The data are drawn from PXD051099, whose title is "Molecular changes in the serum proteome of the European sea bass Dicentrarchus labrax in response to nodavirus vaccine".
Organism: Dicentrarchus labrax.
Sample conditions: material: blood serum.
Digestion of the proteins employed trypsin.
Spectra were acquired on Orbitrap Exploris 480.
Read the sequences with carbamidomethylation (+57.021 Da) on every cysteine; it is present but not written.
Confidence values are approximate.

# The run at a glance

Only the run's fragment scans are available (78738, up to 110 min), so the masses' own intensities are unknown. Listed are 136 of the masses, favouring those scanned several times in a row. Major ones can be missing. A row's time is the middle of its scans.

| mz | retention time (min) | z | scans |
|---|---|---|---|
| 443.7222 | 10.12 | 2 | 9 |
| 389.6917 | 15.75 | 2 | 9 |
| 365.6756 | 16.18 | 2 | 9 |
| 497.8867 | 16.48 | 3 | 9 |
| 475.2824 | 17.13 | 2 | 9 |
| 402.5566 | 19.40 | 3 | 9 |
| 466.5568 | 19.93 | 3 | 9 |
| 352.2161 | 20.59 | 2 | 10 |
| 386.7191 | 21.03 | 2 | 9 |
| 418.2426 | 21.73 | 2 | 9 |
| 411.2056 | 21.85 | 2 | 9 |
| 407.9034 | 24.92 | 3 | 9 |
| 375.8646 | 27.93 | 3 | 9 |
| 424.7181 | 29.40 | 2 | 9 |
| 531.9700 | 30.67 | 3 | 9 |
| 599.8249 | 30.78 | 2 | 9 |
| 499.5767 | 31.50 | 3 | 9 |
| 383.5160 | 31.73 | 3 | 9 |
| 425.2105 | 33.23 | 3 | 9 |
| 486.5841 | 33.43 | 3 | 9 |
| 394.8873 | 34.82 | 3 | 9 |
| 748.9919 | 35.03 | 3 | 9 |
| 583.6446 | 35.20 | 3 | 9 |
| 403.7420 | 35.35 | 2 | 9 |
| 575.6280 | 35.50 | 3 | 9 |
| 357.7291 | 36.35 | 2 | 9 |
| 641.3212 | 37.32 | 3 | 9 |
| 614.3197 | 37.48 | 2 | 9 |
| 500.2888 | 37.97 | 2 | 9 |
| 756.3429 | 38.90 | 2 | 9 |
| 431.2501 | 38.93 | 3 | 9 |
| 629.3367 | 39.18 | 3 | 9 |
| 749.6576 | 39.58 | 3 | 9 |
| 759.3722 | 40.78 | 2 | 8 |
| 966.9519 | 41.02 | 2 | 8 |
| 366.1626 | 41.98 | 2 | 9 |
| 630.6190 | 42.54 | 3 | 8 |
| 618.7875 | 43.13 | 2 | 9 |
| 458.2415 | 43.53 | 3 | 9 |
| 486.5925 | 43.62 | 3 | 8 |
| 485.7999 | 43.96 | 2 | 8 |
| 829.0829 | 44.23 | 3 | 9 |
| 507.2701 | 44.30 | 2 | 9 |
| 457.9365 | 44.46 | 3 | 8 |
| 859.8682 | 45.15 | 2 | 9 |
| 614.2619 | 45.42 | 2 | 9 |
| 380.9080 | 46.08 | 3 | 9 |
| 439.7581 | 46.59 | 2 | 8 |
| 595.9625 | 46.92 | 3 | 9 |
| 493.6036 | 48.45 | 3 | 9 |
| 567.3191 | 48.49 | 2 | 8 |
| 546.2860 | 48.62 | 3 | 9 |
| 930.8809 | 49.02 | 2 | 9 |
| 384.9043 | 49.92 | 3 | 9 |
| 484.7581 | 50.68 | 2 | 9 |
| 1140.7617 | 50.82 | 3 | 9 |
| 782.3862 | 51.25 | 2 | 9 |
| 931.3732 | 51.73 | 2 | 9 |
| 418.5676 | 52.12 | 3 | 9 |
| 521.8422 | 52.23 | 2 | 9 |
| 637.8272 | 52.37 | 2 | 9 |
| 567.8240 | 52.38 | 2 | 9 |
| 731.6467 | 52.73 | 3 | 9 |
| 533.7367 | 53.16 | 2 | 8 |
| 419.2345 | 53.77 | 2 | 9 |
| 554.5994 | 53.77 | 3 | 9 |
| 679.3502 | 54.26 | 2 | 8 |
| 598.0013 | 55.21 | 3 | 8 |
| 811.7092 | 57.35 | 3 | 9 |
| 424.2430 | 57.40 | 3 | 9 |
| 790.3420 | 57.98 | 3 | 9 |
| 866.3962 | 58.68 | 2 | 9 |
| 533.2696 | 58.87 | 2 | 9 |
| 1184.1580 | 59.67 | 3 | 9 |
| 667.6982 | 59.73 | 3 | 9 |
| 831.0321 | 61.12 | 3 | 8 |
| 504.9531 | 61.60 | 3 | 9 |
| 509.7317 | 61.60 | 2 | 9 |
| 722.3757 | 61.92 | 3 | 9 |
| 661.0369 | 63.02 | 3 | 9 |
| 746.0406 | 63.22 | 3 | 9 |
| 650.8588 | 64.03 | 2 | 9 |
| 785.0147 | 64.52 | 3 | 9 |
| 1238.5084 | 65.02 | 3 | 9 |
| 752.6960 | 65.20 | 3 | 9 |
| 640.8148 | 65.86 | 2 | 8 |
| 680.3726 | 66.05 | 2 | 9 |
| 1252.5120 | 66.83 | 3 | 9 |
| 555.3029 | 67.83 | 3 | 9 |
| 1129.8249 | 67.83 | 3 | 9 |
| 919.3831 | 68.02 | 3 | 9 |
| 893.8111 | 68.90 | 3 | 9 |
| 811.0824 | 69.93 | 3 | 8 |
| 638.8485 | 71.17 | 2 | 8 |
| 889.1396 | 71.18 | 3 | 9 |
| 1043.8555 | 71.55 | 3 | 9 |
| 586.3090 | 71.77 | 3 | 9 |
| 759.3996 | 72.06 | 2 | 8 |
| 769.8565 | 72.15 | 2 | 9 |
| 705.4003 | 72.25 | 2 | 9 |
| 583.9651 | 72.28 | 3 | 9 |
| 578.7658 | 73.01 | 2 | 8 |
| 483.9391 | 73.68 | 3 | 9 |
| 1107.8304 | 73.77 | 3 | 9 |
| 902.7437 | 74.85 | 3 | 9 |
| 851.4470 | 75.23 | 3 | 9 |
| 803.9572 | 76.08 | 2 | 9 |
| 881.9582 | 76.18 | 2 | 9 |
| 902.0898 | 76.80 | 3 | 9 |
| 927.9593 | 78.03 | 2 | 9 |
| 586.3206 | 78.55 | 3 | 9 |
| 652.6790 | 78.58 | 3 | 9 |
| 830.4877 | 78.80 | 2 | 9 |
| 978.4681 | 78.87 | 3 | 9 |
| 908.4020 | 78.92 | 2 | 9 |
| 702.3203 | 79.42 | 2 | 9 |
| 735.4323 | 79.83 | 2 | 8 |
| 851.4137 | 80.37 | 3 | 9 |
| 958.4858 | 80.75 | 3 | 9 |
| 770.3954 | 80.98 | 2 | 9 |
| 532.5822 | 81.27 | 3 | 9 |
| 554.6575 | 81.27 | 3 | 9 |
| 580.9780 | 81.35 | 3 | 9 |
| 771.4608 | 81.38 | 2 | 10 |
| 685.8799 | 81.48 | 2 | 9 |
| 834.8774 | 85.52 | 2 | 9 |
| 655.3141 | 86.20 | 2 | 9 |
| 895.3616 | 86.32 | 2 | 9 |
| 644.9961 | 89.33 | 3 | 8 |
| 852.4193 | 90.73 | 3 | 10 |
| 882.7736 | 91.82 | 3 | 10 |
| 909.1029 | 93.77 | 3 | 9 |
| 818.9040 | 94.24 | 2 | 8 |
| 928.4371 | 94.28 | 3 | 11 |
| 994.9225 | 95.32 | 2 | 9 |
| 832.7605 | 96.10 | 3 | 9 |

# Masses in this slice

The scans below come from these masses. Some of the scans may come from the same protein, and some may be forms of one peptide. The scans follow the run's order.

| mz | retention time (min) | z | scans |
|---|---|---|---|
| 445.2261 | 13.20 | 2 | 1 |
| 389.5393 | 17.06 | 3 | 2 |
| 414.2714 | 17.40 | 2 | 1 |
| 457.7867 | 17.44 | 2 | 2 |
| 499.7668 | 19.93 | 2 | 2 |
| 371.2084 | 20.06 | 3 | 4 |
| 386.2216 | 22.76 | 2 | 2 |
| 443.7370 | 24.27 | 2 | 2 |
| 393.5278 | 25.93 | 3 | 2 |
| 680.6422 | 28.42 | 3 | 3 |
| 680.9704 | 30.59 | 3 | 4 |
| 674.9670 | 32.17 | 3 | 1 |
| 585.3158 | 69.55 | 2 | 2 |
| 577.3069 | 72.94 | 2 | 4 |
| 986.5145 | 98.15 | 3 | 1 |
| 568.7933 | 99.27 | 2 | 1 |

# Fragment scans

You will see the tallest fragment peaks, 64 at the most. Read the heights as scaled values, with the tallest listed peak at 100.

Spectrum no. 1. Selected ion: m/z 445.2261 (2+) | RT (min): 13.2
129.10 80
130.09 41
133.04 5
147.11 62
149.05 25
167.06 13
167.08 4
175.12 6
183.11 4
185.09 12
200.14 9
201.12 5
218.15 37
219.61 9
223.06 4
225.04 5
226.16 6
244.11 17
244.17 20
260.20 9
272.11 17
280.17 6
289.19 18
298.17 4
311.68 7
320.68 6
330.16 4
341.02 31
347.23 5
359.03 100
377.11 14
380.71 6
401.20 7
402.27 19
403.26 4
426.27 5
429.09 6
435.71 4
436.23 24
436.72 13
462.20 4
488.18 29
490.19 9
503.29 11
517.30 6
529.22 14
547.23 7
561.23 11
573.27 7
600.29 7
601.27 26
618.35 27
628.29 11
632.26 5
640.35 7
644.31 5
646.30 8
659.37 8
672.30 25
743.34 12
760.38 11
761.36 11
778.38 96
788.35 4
Ions assigned:
129.10: y1-H2O+
130.09: y1-NH3+
133.04: immonium C(cam)
147.11: y1+
226.16: y2-H2O+
244.17: y2+
436.23: precursor-H2O++
628.29: b5-H2O+
646.30: b5+
743.34: b6+
761.36: y6+
First choice: KEVCEPK
Assignment confidence: 0.85
From: USP domain-containing protein (usp40, A0A8P4KIW4)

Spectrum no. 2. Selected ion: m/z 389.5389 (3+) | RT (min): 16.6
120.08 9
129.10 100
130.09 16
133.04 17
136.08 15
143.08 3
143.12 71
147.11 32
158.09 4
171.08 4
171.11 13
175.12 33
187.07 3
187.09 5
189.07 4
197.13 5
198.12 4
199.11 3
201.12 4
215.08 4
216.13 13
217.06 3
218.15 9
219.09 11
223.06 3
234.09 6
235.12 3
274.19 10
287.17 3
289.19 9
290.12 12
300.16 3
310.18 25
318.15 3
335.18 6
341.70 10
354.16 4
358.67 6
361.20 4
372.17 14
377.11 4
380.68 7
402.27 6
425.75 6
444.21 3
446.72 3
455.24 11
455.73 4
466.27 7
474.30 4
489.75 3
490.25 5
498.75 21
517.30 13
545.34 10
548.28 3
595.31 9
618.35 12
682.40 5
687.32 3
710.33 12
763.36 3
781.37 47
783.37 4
Ions assigned:
129.10: y1-H2O+
130.09: y1-NH3+
136.08: immonium Y
143.12: a2+
147.11: y1+
171.11: b2+
187.07: AD internal
198.12: SK-H2O internal
216.13: SK internal
287.17: SKA internal
310.18: y2+
444.21: KADE internal
446.72: y8-NH3++
455.24: y8++
466.27: y4+
489.75: y9-H2O++
498.75: y9++
595.31: y5+
710.33: y6+
763.36: y7-H2O+
781.37: y7+
First choice: AVSKADEGVYK
Assignment confidence: 0.75

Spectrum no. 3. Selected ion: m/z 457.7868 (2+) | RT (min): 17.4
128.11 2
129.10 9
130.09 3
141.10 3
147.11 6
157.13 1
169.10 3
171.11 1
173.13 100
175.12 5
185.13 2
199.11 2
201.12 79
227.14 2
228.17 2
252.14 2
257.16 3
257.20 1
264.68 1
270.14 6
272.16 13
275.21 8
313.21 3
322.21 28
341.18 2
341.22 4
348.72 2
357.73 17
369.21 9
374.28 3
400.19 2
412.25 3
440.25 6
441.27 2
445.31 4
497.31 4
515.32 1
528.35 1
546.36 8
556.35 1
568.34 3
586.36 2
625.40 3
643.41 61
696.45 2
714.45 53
Ions assigned:
129.10: y1-H2O+
130.09: y1-NH3+
141.10: AP-CO internal
147.11: y1+
157.13: LA-CO internal
169.10: AP internal
171.11: AV internal
173.13: a2+
185.13: LA internal
199.11: PT internal
201.12: b2+
228.17: VK internal
252.14: APT-H2O internal
257.20: y2-H2O+
264.68: y5-H2O++
270.14: APT internal
272.16: b3+
275.21: y2+
313.21: y6-H2O++
322.21: y6++
341.18: APTA internal
348.72: y7-H2O++
357.73: y7++
369.21: b4+
374.28: y3+
445.31: y4+
497.31: PTAVK internal
528.35: y5-H2O+
546.36: y5+
625.40: y6-H2O+
643.41: y6+
696.45: y7-H2O+
714.45: y7+
First choice: SLAPTAVKK
Assignment confidence: 0.99
From: Inter-alpha-trypsin inhibitor heavy chain 2 (itih2, A0A8C4NZU9)

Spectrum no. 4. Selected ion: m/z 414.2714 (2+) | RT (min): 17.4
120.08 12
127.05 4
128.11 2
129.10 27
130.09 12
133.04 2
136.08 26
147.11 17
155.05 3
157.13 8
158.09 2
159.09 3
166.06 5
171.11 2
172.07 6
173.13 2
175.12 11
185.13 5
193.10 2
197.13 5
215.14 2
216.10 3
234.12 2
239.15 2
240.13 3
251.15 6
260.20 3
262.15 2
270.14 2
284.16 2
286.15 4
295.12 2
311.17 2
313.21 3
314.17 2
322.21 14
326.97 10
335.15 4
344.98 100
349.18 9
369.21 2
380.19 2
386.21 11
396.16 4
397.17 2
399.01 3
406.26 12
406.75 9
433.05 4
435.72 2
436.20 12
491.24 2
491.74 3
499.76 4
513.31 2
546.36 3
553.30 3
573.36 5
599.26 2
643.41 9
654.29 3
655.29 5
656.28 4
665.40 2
Ions assigned:
129.10: y1-H2O+
130.09: y1-NH3+
147.11: y1+
157.13: a2+
185.13: b2+
313.21: y6-H2O++
322.21: y6++
546.36: y5+
643.41: y6+
First choice: LAPTAVKK
Assignment confidence: 0.35
From: Inter-alpha-trypsin inhibitor heavy chain 2 (itih2, A0A8C4NZU9), if the peptide is right

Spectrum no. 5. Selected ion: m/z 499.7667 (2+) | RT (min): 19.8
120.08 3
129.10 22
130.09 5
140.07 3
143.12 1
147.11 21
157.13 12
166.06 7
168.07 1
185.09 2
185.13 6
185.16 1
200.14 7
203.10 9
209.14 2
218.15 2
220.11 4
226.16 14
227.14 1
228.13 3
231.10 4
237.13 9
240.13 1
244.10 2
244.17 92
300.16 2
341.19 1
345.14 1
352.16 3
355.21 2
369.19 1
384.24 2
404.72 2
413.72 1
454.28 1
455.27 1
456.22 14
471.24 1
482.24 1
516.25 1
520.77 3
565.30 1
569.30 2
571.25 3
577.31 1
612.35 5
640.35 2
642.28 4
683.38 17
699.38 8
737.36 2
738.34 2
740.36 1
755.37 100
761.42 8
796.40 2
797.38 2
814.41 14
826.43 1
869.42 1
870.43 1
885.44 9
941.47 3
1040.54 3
Ions assigned:
129.10: y1-H2O+
130.09: y1-NH3+
147.11: y1+
157.13: a2+
185.09: SP internal
185.13: b2+
226.16: y2-H2O+
227.14: y2-NH3+
244.17: y2+
300.16: b3+
341.19: y6-H2O++
369.19: b7-H2O++
456.22: DSPR internal
612.35: y5+
640.35: b6+
699.38: y6+
737.36: b7-H2O+
738.34: b7-NH3+
755.37: b7+
796.40: y7-H2O+
797.38: y7-NH3+
814.41: y7+
885.44: y8+
First choice: LADSPRDPK
Assignment confidence: 0.99
From: Inter-alpha-trypsin inhibitor heavy chain 2 (itih2, A0A8C4NZU9)

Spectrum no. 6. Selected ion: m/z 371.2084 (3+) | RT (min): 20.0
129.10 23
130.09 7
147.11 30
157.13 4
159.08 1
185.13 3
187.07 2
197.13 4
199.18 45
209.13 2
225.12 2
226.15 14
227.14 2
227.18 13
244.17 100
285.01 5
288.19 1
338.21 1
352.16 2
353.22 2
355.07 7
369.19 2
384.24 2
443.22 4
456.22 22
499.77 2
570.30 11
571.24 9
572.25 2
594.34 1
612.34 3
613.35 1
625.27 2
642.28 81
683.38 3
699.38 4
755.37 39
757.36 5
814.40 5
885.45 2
Compared with scan 5, the neutral mass is about 113.08 Da heavier. The peaks in common include that scan's y1+, y2+, y5+, y6+, y7+ and y8+.
Ions assigned:
129.10: y1-H2O+
130.09: y1-NH3+
147.11: y1+
157.13: LA-CO internal
159.08: AD-CO internal
185.13: LA internal
187.07: AD internal
199.18: a2+
226.15: y2-H2O+
227.14: y2-NH3+
227.18: b2+
244.17: y2+
369.19: PRD internal
443.22: y8++
456.22: DSPR internal
499.77: y9++
594.34: y5-H2O+
612.34: y5+
699.38: y6+
814.40: y7+
885.45: y8+
First choice: LLADSPRDPK
Assignment confidence: 0.99
From: Inter-alpha-trypsin inhibitor heavy chain 2 (itih2, A0A8C4NZU9)

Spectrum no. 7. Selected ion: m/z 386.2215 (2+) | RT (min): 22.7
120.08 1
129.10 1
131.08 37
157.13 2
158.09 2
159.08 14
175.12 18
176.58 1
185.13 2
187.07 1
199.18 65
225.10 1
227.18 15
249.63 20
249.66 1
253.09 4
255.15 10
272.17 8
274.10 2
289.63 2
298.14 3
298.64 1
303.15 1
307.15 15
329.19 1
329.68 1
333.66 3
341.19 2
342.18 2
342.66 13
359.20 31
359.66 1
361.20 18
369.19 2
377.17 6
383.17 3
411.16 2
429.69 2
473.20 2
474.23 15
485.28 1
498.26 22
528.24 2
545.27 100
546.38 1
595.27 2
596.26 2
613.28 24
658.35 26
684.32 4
Against scan 6, the neutral mass is about 340.17 Da lighter. Recurring here: scan 6's b2+. Moved by the same mass, divided by the ion's charge: that scan's y5+ to 272.17 (y2+ here), y6+ to 359.20 (y3+ here), y7+ to 474.23 (y4+ here), y8+ to 545.27 (y5+ here), y9++ to 329.68 (y6++ here).
Ions assigned:
157.13: LA-CO internal
158.09: y1-NH3+
159.08: AD-CO internal
175.12: y1+
185.13: LA internal
187.07: AD internal
199.18: a2+
227.18: b2+
255.15: y2-NH3+
272.17: y2+
274.10: ADS internal
329.68: y6++
341.19: y3-H2O+
342.18: y3-NH3+
359.20: y3+
474.23: y4+
545.27: y5+
658.35: y6+
First choice: LLADSPR
Assignment confidence: 0.99
From: Inter-alpha-trypsin inhibitor heavy chain 2 (itih2, A0A8C4NZU9)

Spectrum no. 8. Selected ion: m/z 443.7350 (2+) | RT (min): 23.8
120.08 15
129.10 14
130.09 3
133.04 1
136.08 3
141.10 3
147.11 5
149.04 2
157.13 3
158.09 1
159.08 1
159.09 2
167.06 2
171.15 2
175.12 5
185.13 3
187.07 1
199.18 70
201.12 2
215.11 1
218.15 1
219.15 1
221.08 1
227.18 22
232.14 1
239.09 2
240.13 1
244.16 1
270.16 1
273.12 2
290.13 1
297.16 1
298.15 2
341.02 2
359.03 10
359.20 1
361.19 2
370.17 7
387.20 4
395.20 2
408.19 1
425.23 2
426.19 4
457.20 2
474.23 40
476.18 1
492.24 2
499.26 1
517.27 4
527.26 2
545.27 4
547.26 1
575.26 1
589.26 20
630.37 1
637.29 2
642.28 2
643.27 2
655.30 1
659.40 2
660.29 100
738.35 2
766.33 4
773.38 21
Against scan 7, this peptide measures about 115.03 Da heavier. Recurring here: that scan's b2+. Moved by the same mass: that scan's y2+ to 387.20 (y3+ here), y3+ to 474.23 (y4+ here), y4+ to 589.26 (y5+ here), y5+ to 660.29 (y6+ here), y6+ to 773.38 (y7+ here).
Ions assigned:
157.13: LA-CO internal
159.08: AD-CO internal
185.13: LA internal
187.07: AD internal
199.18: a2+
227.18: b2+
273.12: y2-NH3+
370.17: y3-NH3+
387.20: y3+
457.20: y4-NH3+
474.23: y4+
589.26: y5+
642.28: y6-H2O+
643.27: y6-NH3+
660.29: y6+
773.38: y7+
First choice: LLADSPRD
Assignment confidence: 0.99
From: Inter-alpha-trypsin inhibitor heavy chain 2 (itih2, A0A8C4NZU9)

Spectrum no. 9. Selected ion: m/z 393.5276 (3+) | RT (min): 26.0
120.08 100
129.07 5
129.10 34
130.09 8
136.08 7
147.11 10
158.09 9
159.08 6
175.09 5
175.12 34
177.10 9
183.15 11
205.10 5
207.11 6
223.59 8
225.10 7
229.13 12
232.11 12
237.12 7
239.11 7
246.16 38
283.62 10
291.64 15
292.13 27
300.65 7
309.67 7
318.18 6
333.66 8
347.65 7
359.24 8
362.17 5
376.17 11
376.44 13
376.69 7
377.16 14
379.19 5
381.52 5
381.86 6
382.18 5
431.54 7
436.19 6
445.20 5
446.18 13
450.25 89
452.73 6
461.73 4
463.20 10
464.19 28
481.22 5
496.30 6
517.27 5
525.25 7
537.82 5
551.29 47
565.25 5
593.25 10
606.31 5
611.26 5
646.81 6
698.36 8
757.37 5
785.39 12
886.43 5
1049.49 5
Ions assigned:
120.08: immonium F
158.09: y1-NH3+
159.08: TG internal
175.12: y1+
177.10: GF-CO internal
205.10: GF internal
225.10: HS internal
229.13: a2+
232.11: b4-H2O++
239.11: b2-H2O+
246.16: y2+
376.17: b3-H2O+
377.16: b3-NH3+
450.25: y4+
452.73: y8-H2O++
461.73: y8++
463.20: b4-H2O+
464.19: b4-NH3+
481.22: b4+
551.29: y5+
611.26: b5-NH3+
698.36: y6+
785.39: y7+
First choice: QQHSFTGFAR
Assignment confidence: 0.99
From: Inter-alpha-trypsin inhibitor heavy chain 2 (itih2, A0A8C4NZU9)

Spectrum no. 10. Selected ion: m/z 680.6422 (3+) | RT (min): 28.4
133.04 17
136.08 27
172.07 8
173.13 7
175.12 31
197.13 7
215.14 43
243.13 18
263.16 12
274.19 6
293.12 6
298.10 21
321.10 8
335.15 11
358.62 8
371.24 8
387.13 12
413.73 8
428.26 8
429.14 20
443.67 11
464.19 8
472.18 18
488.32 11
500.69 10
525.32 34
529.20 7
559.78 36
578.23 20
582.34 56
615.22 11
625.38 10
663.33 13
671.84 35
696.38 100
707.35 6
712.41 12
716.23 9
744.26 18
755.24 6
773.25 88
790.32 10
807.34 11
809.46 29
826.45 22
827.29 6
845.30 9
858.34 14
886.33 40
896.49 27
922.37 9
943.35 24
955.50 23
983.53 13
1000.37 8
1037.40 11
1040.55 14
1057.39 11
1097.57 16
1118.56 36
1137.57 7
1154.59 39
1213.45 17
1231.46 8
Ions assigned:
133.04: immonium C(cam)
172.07: NG internal
175.12: y1+
197.13: PV internal
263.16: y5++
274.19: y2+
321.10: b6-H2O++
358.62: b7++
371.24: y3+
387.13: b8++
428.26: y4+
443.67: b9++
472.18: b10++
500.69: b11++
525.32: y5+
529.20: b12++
582.34: y6+
696.38: y7+
716.23: b7+
755.24: b8-H2O+
773.25: b8+
809.46: y8+
858.34: a9+
886.33: b9+
896.49: y9+
943.35: b10+
983.53: y10+
1000.37: b11+
1040.55: y11+
1057.39: b12+
1097.57: y12+
1137.57: y13-NH3+
1154.59: y13+
1213.45: b14-H2O+
1231.46: b14+
First choice: HGCCSGGGLGGGSSINGPGPVR
Assignment confidence: 0.99
From: Inter-alpha-trypsin inhibitor heavy chain 2 (itih2, A0A8C4NZU9)
Looks chimeric with: CHMWETCDDQTNECR (3+), giving b2+ 298.10, y2+ 335.15, b3+ 429.14, y3+ 464.19, y4+ 578.23, b4+ 615.22, b5+ 744.26, y6+ 807.34, b6+ 845.30, y7+ 922.37, y8+ 1037.40

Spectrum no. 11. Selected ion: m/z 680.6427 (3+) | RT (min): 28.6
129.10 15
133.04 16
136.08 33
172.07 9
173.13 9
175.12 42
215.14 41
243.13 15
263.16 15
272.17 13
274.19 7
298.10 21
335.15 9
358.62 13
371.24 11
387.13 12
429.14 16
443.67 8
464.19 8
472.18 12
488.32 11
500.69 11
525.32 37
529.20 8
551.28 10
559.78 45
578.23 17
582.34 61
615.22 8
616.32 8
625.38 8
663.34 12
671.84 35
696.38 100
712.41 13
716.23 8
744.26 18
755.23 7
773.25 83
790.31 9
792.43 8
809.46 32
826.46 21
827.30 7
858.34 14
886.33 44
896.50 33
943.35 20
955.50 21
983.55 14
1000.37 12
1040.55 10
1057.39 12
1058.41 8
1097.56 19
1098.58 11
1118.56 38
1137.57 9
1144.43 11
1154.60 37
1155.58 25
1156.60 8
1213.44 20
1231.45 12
The same precursor as scan 10 and at about the same time. The peaks in common include scan 10's y5++, y6+, y7+, y8+, y9+, y11+, y12+ and y13+.
Ions assigned:
133.04: immonium C(cam)
172.07: NG internal
175.12: y1+
263.16: y5++
274.19: y2+
358.62: b7++
371.24: y3+
387.13: b8++
443.67: b9++
472.18: b10++
500.69: b11++
525.32: y5+
529.20: b12++
582.34: y6+
696.38: y7+
716.23: b7+
755.23: b8-H2O+
773.25: b8+
809.46: y8+
858.34: a9+
886.33: b9+
896.50: y9+
943.35: b10+
1000.37: b11+
1040.55: y11+
1057.39: b12+
1097.56: y12+
1137.57: y13-NH3+
1144.43: b13+
1154.60: y13+
1213.44: b14-H2O+
1231.45: b14+
First choice: HGCCSGGGLGGGSSINGPGPVR
Assignment confidence: 0.99
From: Inter-alpha-trypsin inhibitor heavy chain 2 (itih2, A0A8C4NZU9)
Looks chimeric with: CHMWETCDDQTNECR (3+), giving b2+ 298.10, y2+ 335.15, b3+ 429.14, y3+ 464.19, y4+ 578.23, b4+ 615.22, b5+ 744.26

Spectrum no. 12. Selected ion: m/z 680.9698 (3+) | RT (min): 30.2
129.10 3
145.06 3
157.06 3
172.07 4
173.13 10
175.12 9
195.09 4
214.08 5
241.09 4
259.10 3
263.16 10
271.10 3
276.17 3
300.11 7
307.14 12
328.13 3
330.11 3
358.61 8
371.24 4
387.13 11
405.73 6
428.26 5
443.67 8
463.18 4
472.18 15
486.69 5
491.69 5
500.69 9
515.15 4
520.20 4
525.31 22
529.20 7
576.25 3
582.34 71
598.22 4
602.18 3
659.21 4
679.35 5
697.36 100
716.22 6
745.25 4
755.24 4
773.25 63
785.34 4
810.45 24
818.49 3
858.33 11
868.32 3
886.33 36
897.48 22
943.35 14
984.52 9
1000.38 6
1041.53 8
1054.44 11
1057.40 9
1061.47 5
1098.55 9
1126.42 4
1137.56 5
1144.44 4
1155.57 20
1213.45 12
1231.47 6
Relative to scan 11, this peptide measures about 0.98 Da heavier. The peaks in common include scan 11's b11++, b12+, b12++, y1+, y3+, y5+, y5++ and y6+. Shifted by that mass: that scan's y7+ to 697.36, y8+ to 810.45, y9+ to 897.48, y11+ to 1041.53, y12+ to 1098.55.
Ions assigned:
145.06: SG internal
172.07: GGG internal
175.12: y1+
195.09: b2+
259.10: SGGG internal
263.16: y5++
330.11: b6++
358.61: b7++
371.24: y3+
387.13: b8++
405.73: y8++
428.26: y4+
443.67: b9++
463.18: b10-H2O++
472.18: b10++
491.69: b11-H2O++
500.69: b11++
515.15: b4+
520.20: b12-H2O++
525.31: y5+
529.20: b12++
582.34: y6+
602.18: b5+
659.21: b6+
697.36: y7+
716.22: b7+
745.25: a8+
755.24: b8-H2O+
773.25: b8+
810.45: y8+
858.33: a9+
868.32: b9-H2O+
886.33: b9+
897.48: y9+
943.35: b10+
984.52: y10+
1000.38: b11+
1041.53: y11+
1057.40: b12+
1098.55: y12+
1126.42: b13-H2O+
1137.56: y13-H2O+
1155.57: y13+
1213.45: b14-H2O+
First choice: HGCCSGGGLGGGSSIN(deam)GPGPVR
Assignment confidence: 0.99
From: Inter-alpha-trypsin inhibitor heavy chain 2 (itih2, A0A8C4NZU9)

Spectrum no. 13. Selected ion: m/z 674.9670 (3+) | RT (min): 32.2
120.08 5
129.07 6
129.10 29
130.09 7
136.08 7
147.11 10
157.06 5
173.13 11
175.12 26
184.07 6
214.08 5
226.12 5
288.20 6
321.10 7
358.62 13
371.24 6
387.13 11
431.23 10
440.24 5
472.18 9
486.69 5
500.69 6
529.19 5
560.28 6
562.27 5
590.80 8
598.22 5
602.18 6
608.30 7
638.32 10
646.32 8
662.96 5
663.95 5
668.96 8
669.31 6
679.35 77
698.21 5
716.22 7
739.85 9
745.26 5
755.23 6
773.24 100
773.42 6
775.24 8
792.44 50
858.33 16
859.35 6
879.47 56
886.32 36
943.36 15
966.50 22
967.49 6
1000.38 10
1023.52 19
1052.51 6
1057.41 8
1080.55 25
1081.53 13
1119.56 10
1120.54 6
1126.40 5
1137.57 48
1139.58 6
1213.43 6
Compared with scan 10, the neutral mass is about 17.03 Da lighter. The peaks in common include that scan's b9+, b10+, b10++, b11+, b11++, b12+, y1+ and y3+. Moved by the same mass: scan 10's y7+ to 679.35, y8+ to 792.44, y9+ to 879.47, y10+ to 966.50, y11+ to 1023.52.
Ions assigned:
175.12: y1+
321.10: b6-H2O++
358.62: b7++
371.24: y3+
387.13: b8++
431.23: y9-H2O++
440.24: y9++
472.18: b10++
500.69: b11++
560.28: y13-H2O++
602.18: b5+
668.96: precursor-H2O+++
679.35: y7+
698.21: b7-H2O+
716.22: b7+
755.23: b8-H2O+
773.24: b8+
792.44: y8+
858.33: a9+
879.47: y9+
886.32: b9+
943.36: b10+
966.50: y10+
1000.38: b11+
1023.52: y11+
1057.41: b12+
1080.55: y12+
1119.56: y13-H2O+
1120.54: y13-NH3+
1126.40: b13-H2O+
1137.57: y13+
First choice: HGCCSGGGLGGGSSIN(-nh3)GPGPVR
Assignment confidence: 0.70
From: Inter-alpha-trypsin inhibitor heavy chain 2 (itih2, A0A8C4NZU9), if the peptide is right

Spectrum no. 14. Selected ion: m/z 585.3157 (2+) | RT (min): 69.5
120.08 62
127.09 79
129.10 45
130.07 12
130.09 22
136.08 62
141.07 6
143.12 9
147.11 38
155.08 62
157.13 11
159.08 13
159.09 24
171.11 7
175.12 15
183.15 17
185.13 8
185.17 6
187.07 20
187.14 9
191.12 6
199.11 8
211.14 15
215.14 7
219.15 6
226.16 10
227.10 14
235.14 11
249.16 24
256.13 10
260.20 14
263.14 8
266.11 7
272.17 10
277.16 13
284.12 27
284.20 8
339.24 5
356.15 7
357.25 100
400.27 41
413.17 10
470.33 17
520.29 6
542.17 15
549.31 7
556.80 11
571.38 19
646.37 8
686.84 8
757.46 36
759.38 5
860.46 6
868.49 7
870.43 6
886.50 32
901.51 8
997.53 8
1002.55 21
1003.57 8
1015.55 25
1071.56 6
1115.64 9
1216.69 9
Ions assigned:
127.09: a2+
129.10: y1-H2O+
130.09: y1-NH3+
147.11: y1+
155.08: b2+
159.09: immonium W
183.15: LP-CO internal
187.14: TL-CO internal
199.11: PE-CO internal
211.14: LP internal
215.14: TL internal
227.10: PE internal
256.13: a3+
260.20: y2+
266.11: b3-H2O+
284.12: b3+
339.24: y3-H2O+
356.15: PEE internal
357.25: y3+
413.17: b4+
470.33: y4+
556.80: y9++
571.38: y5+
757.46: y6+
868.49: y7-H2O+
886.50: y7+
997.53: y8-H2O+
1015.55: y8+
First choice: GPEEWTLPLK
Assignment confidence: 0.99
From: Inter-alpha-trypsin inhibitor heavy chain 2 (itih2, A0A8C4NZU9)
Looks chimeric with: IYVYTLTDEIQLKR (3+), giving y1+ 175.12, b2+ 277.16, y7+ 901.51, y8+ 1002.55, y9+ 1115.64, y10+ 1216.69

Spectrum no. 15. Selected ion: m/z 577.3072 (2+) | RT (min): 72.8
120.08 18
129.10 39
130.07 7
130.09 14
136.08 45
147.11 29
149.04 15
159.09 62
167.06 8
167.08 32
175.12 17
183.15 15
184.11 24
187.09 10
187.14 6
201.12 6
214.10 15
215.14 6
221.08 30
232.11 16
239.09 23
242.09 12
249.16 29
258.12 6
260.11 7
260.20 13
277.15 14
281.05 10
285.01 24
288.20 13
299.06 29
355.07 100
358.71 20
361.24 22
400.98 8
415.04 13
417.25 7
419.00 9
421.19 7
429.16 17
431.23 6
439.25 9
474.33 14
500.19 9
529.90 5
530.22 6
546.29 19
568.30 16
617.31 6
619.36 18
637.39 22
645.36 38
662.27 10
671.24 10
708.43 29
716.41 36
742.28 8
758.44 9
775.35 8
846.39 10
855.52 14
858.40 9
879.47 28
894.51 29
Ions assigned:
129.10: y1-H2O+
130.09: y1-NH3+
136.08: immonium Y
147.11: y1+
159.09: immonium W
232.11: a2+
242.09: b2-H2O+
260.11: b2+
260.20: y2+
361.24: y3+
421.19: WAY internal
429.16: b3-NH3+
439.25: y7-NH3++
474.33: y4+
500.19: b4-NH3+
568.30: precursor-H2O++
637.39: y5+
662.27: b5-H2O+
708.43: y6+
894.51: y7+
First choice: QMWAYITIK
Assignment confidence: 0.99
From: Inter-alpha-trypsin inhibitor heavy chain 2 (itih2, A0A8C4NZU9)

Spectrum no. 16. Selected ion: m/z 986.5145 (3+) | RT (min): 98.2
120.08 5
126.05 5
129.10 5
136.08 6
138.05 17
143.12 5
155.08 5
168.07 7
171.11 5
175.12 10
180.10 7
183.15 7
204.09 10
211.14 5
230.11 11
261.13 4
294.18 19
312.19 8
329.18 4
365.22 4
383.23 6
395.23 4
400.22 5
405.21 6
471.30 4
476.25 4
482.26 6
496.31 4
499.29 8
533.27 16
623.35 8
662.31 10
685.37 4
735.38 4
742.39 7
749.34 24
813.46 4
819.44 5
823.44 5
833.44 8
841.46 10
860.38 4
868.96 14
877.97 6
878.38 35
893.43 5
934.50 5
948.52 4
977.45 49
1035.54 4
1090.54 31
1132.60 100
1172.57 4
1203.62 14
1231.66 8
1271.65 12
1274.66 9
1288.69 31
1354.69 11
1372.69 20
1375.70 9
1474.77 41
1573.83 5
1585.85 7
Ions assigned:
120.08: immonium F
175.12: y1+
183.15: PL-CO internal
211.14: PL internal
230.11: y4-NH3++
261.13: b2+
294.18: TPL-H2O internal
312.19: TPL internal
383.23: PLTA internal
405.21: y3+
476.25: y4+
496.31: PLTAL internal
533.27: y5+
662.31: y6+
735.38: b13++
742.39: b7-H2O+
749.34: y7+
833.44: b15-H2O++
860.38: y8-H2O+
868.96: b16-H2O++
877.97: b16++
878.38: y8+
934.50: b17++
977.45: y9+
1090.54: y10+
1172.57: b10+
1203.62: y11+
1271.65: b11+
1274.66: y12+
1354.69: b12-H2O+
1372.69: b12+
1375.70: y13+
1585.85: y15+
First choice: IM(ox)SLAVEHQFVTPLTALLVESEGATER
Assignment confidence: 0.99
From: Inter-alpha-trypsin inhibitor heavy chain 2 (itih2, A0A8C4NZU9)
Looks chimeric with: GITQVWGVPSPIDTVFTR (2+), giving b2+ 171.11, b4+ 400.22, b5+ 499.29, y5+ 623.35, b6+ 685.37, b8+ 841.46, y8+ 948.52, y10+ 1132.60, y11+ 1231.66, y12+ 1288.69, y13+ 1474.77, y14+ 1573.83

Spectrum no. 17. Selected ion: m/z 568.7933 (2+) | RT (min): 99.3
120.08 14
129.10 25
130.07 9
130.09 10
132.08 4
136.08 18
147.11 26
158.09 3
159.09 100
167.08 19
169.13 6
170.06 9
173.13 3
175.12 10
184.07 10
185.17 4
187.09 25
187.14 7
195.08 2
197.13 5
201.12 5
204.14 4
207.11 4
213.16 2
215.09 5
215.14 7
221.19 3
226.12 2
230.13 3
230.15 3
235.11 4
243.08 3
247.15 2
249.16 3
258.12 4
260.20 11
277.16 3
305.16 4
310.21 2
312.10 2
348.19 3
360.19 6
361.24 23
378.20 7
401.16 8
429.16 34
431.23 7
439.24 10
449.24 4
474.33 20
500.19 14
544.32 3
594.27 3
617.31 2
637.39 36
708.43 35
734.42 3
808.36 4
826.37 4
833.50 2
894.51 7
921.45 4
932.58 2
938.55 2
Relative to scan 15, the neutral mass is about 17.03 Da lighter. Recurring here: scan 15's y1+, y2+, y3+, y4+, y5+, y6+ and y7+. Moved by the same mass: that scan's b2+ to 243.08.
Ions assigned:
129.10: y1-H2O+
130.09: y1-NH3+
136.08: immonium Y
147.11: y1+
159.09: immonium W
187.14: IT-CO internal
197.13: IT-H2O internal
215.09: a2+
215.14: IT internal
230.13: WA-CO internal
243.08: b2+
249.16: YI-CO internal
258.12: WA internal
260.20: y2+
277.16: YI internal
348.19: AYI internal
360.19: YIT-H2O internal
361.24: y3+
378.20: YIT internal
401.16: a3+
429.16: b3+
439.24: y7-NH3++
449.24: AYIT internal
474.33: y4+
500.19: b4+
637.39: y5+
708.43: y6+
894.51: y7+
First choice: (pyro)-QMWAYITIK
Assignment confidence: 0.99
From: Inter-alpha-trypsin inhibitor heavy chain 2 (itih2, A0A8C4NZU9)

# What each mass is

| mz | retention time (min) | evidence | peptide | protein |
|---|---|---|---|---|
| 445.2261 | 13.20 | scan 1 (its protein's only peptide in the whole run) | KEVCEPK | usp40 (rests on one peptide) |
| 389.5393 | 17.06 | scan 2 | AVSKADEGVYK (uncertain) | - |
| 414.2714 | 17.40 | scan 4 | LAPTAVKK (only a guess) | itih2, if the peptide is right |
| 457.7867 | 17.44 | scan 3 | SLAPTAVKK | itih2 |
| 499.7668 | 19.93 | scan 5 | LADSPRDPK | itih2 |
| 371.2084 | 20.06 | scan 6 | LLADSPRDPK | itih2 |
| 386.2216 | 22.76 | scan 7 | LLADSPR | itih2 |
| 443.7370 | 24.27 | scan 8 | LLADSPRD | itih2 |
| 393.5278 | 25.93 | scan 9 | QQHSFTGFAR | itih2 |
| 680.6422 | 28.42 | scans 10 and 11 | HGCCSGGGLGGGSSINGPGPVR | itih2 |
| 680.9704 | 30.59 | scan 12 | HGCCSGGGLGGGSSIN(deam)GPGPVR | itih2 |
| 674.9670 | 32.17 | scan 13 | HGCCSGGGLGGGSSIN(-nh3)GPGPVR (uncertain) | itih2, if the peptide is right |
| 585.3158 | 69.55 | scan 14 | GPEEWTLPLK | itih2 |
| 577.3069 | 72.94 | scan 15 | QMWAYITIK | itih2 |
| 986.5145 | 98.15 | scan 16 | IM(ox)SLAVEHQFVTPLTALLVESEGATER | itih2 |
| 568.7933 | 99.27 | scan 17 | (pyro)-QMWAYITIK | itih2 |

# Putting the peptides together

- Scans 3, 5, 6, 7, 8, 9, 10, 11, 12, 14, 15, 16 and 17: 10 peptides of Inter-alpha-trypsin inhibitor heavy chain 2 (itih2, A0A8C4NZU9). These scans cover residues 579-597, 604-612, 619-677 and 700-709 of its 960 residues. Scans 4 and 13 may belong here too.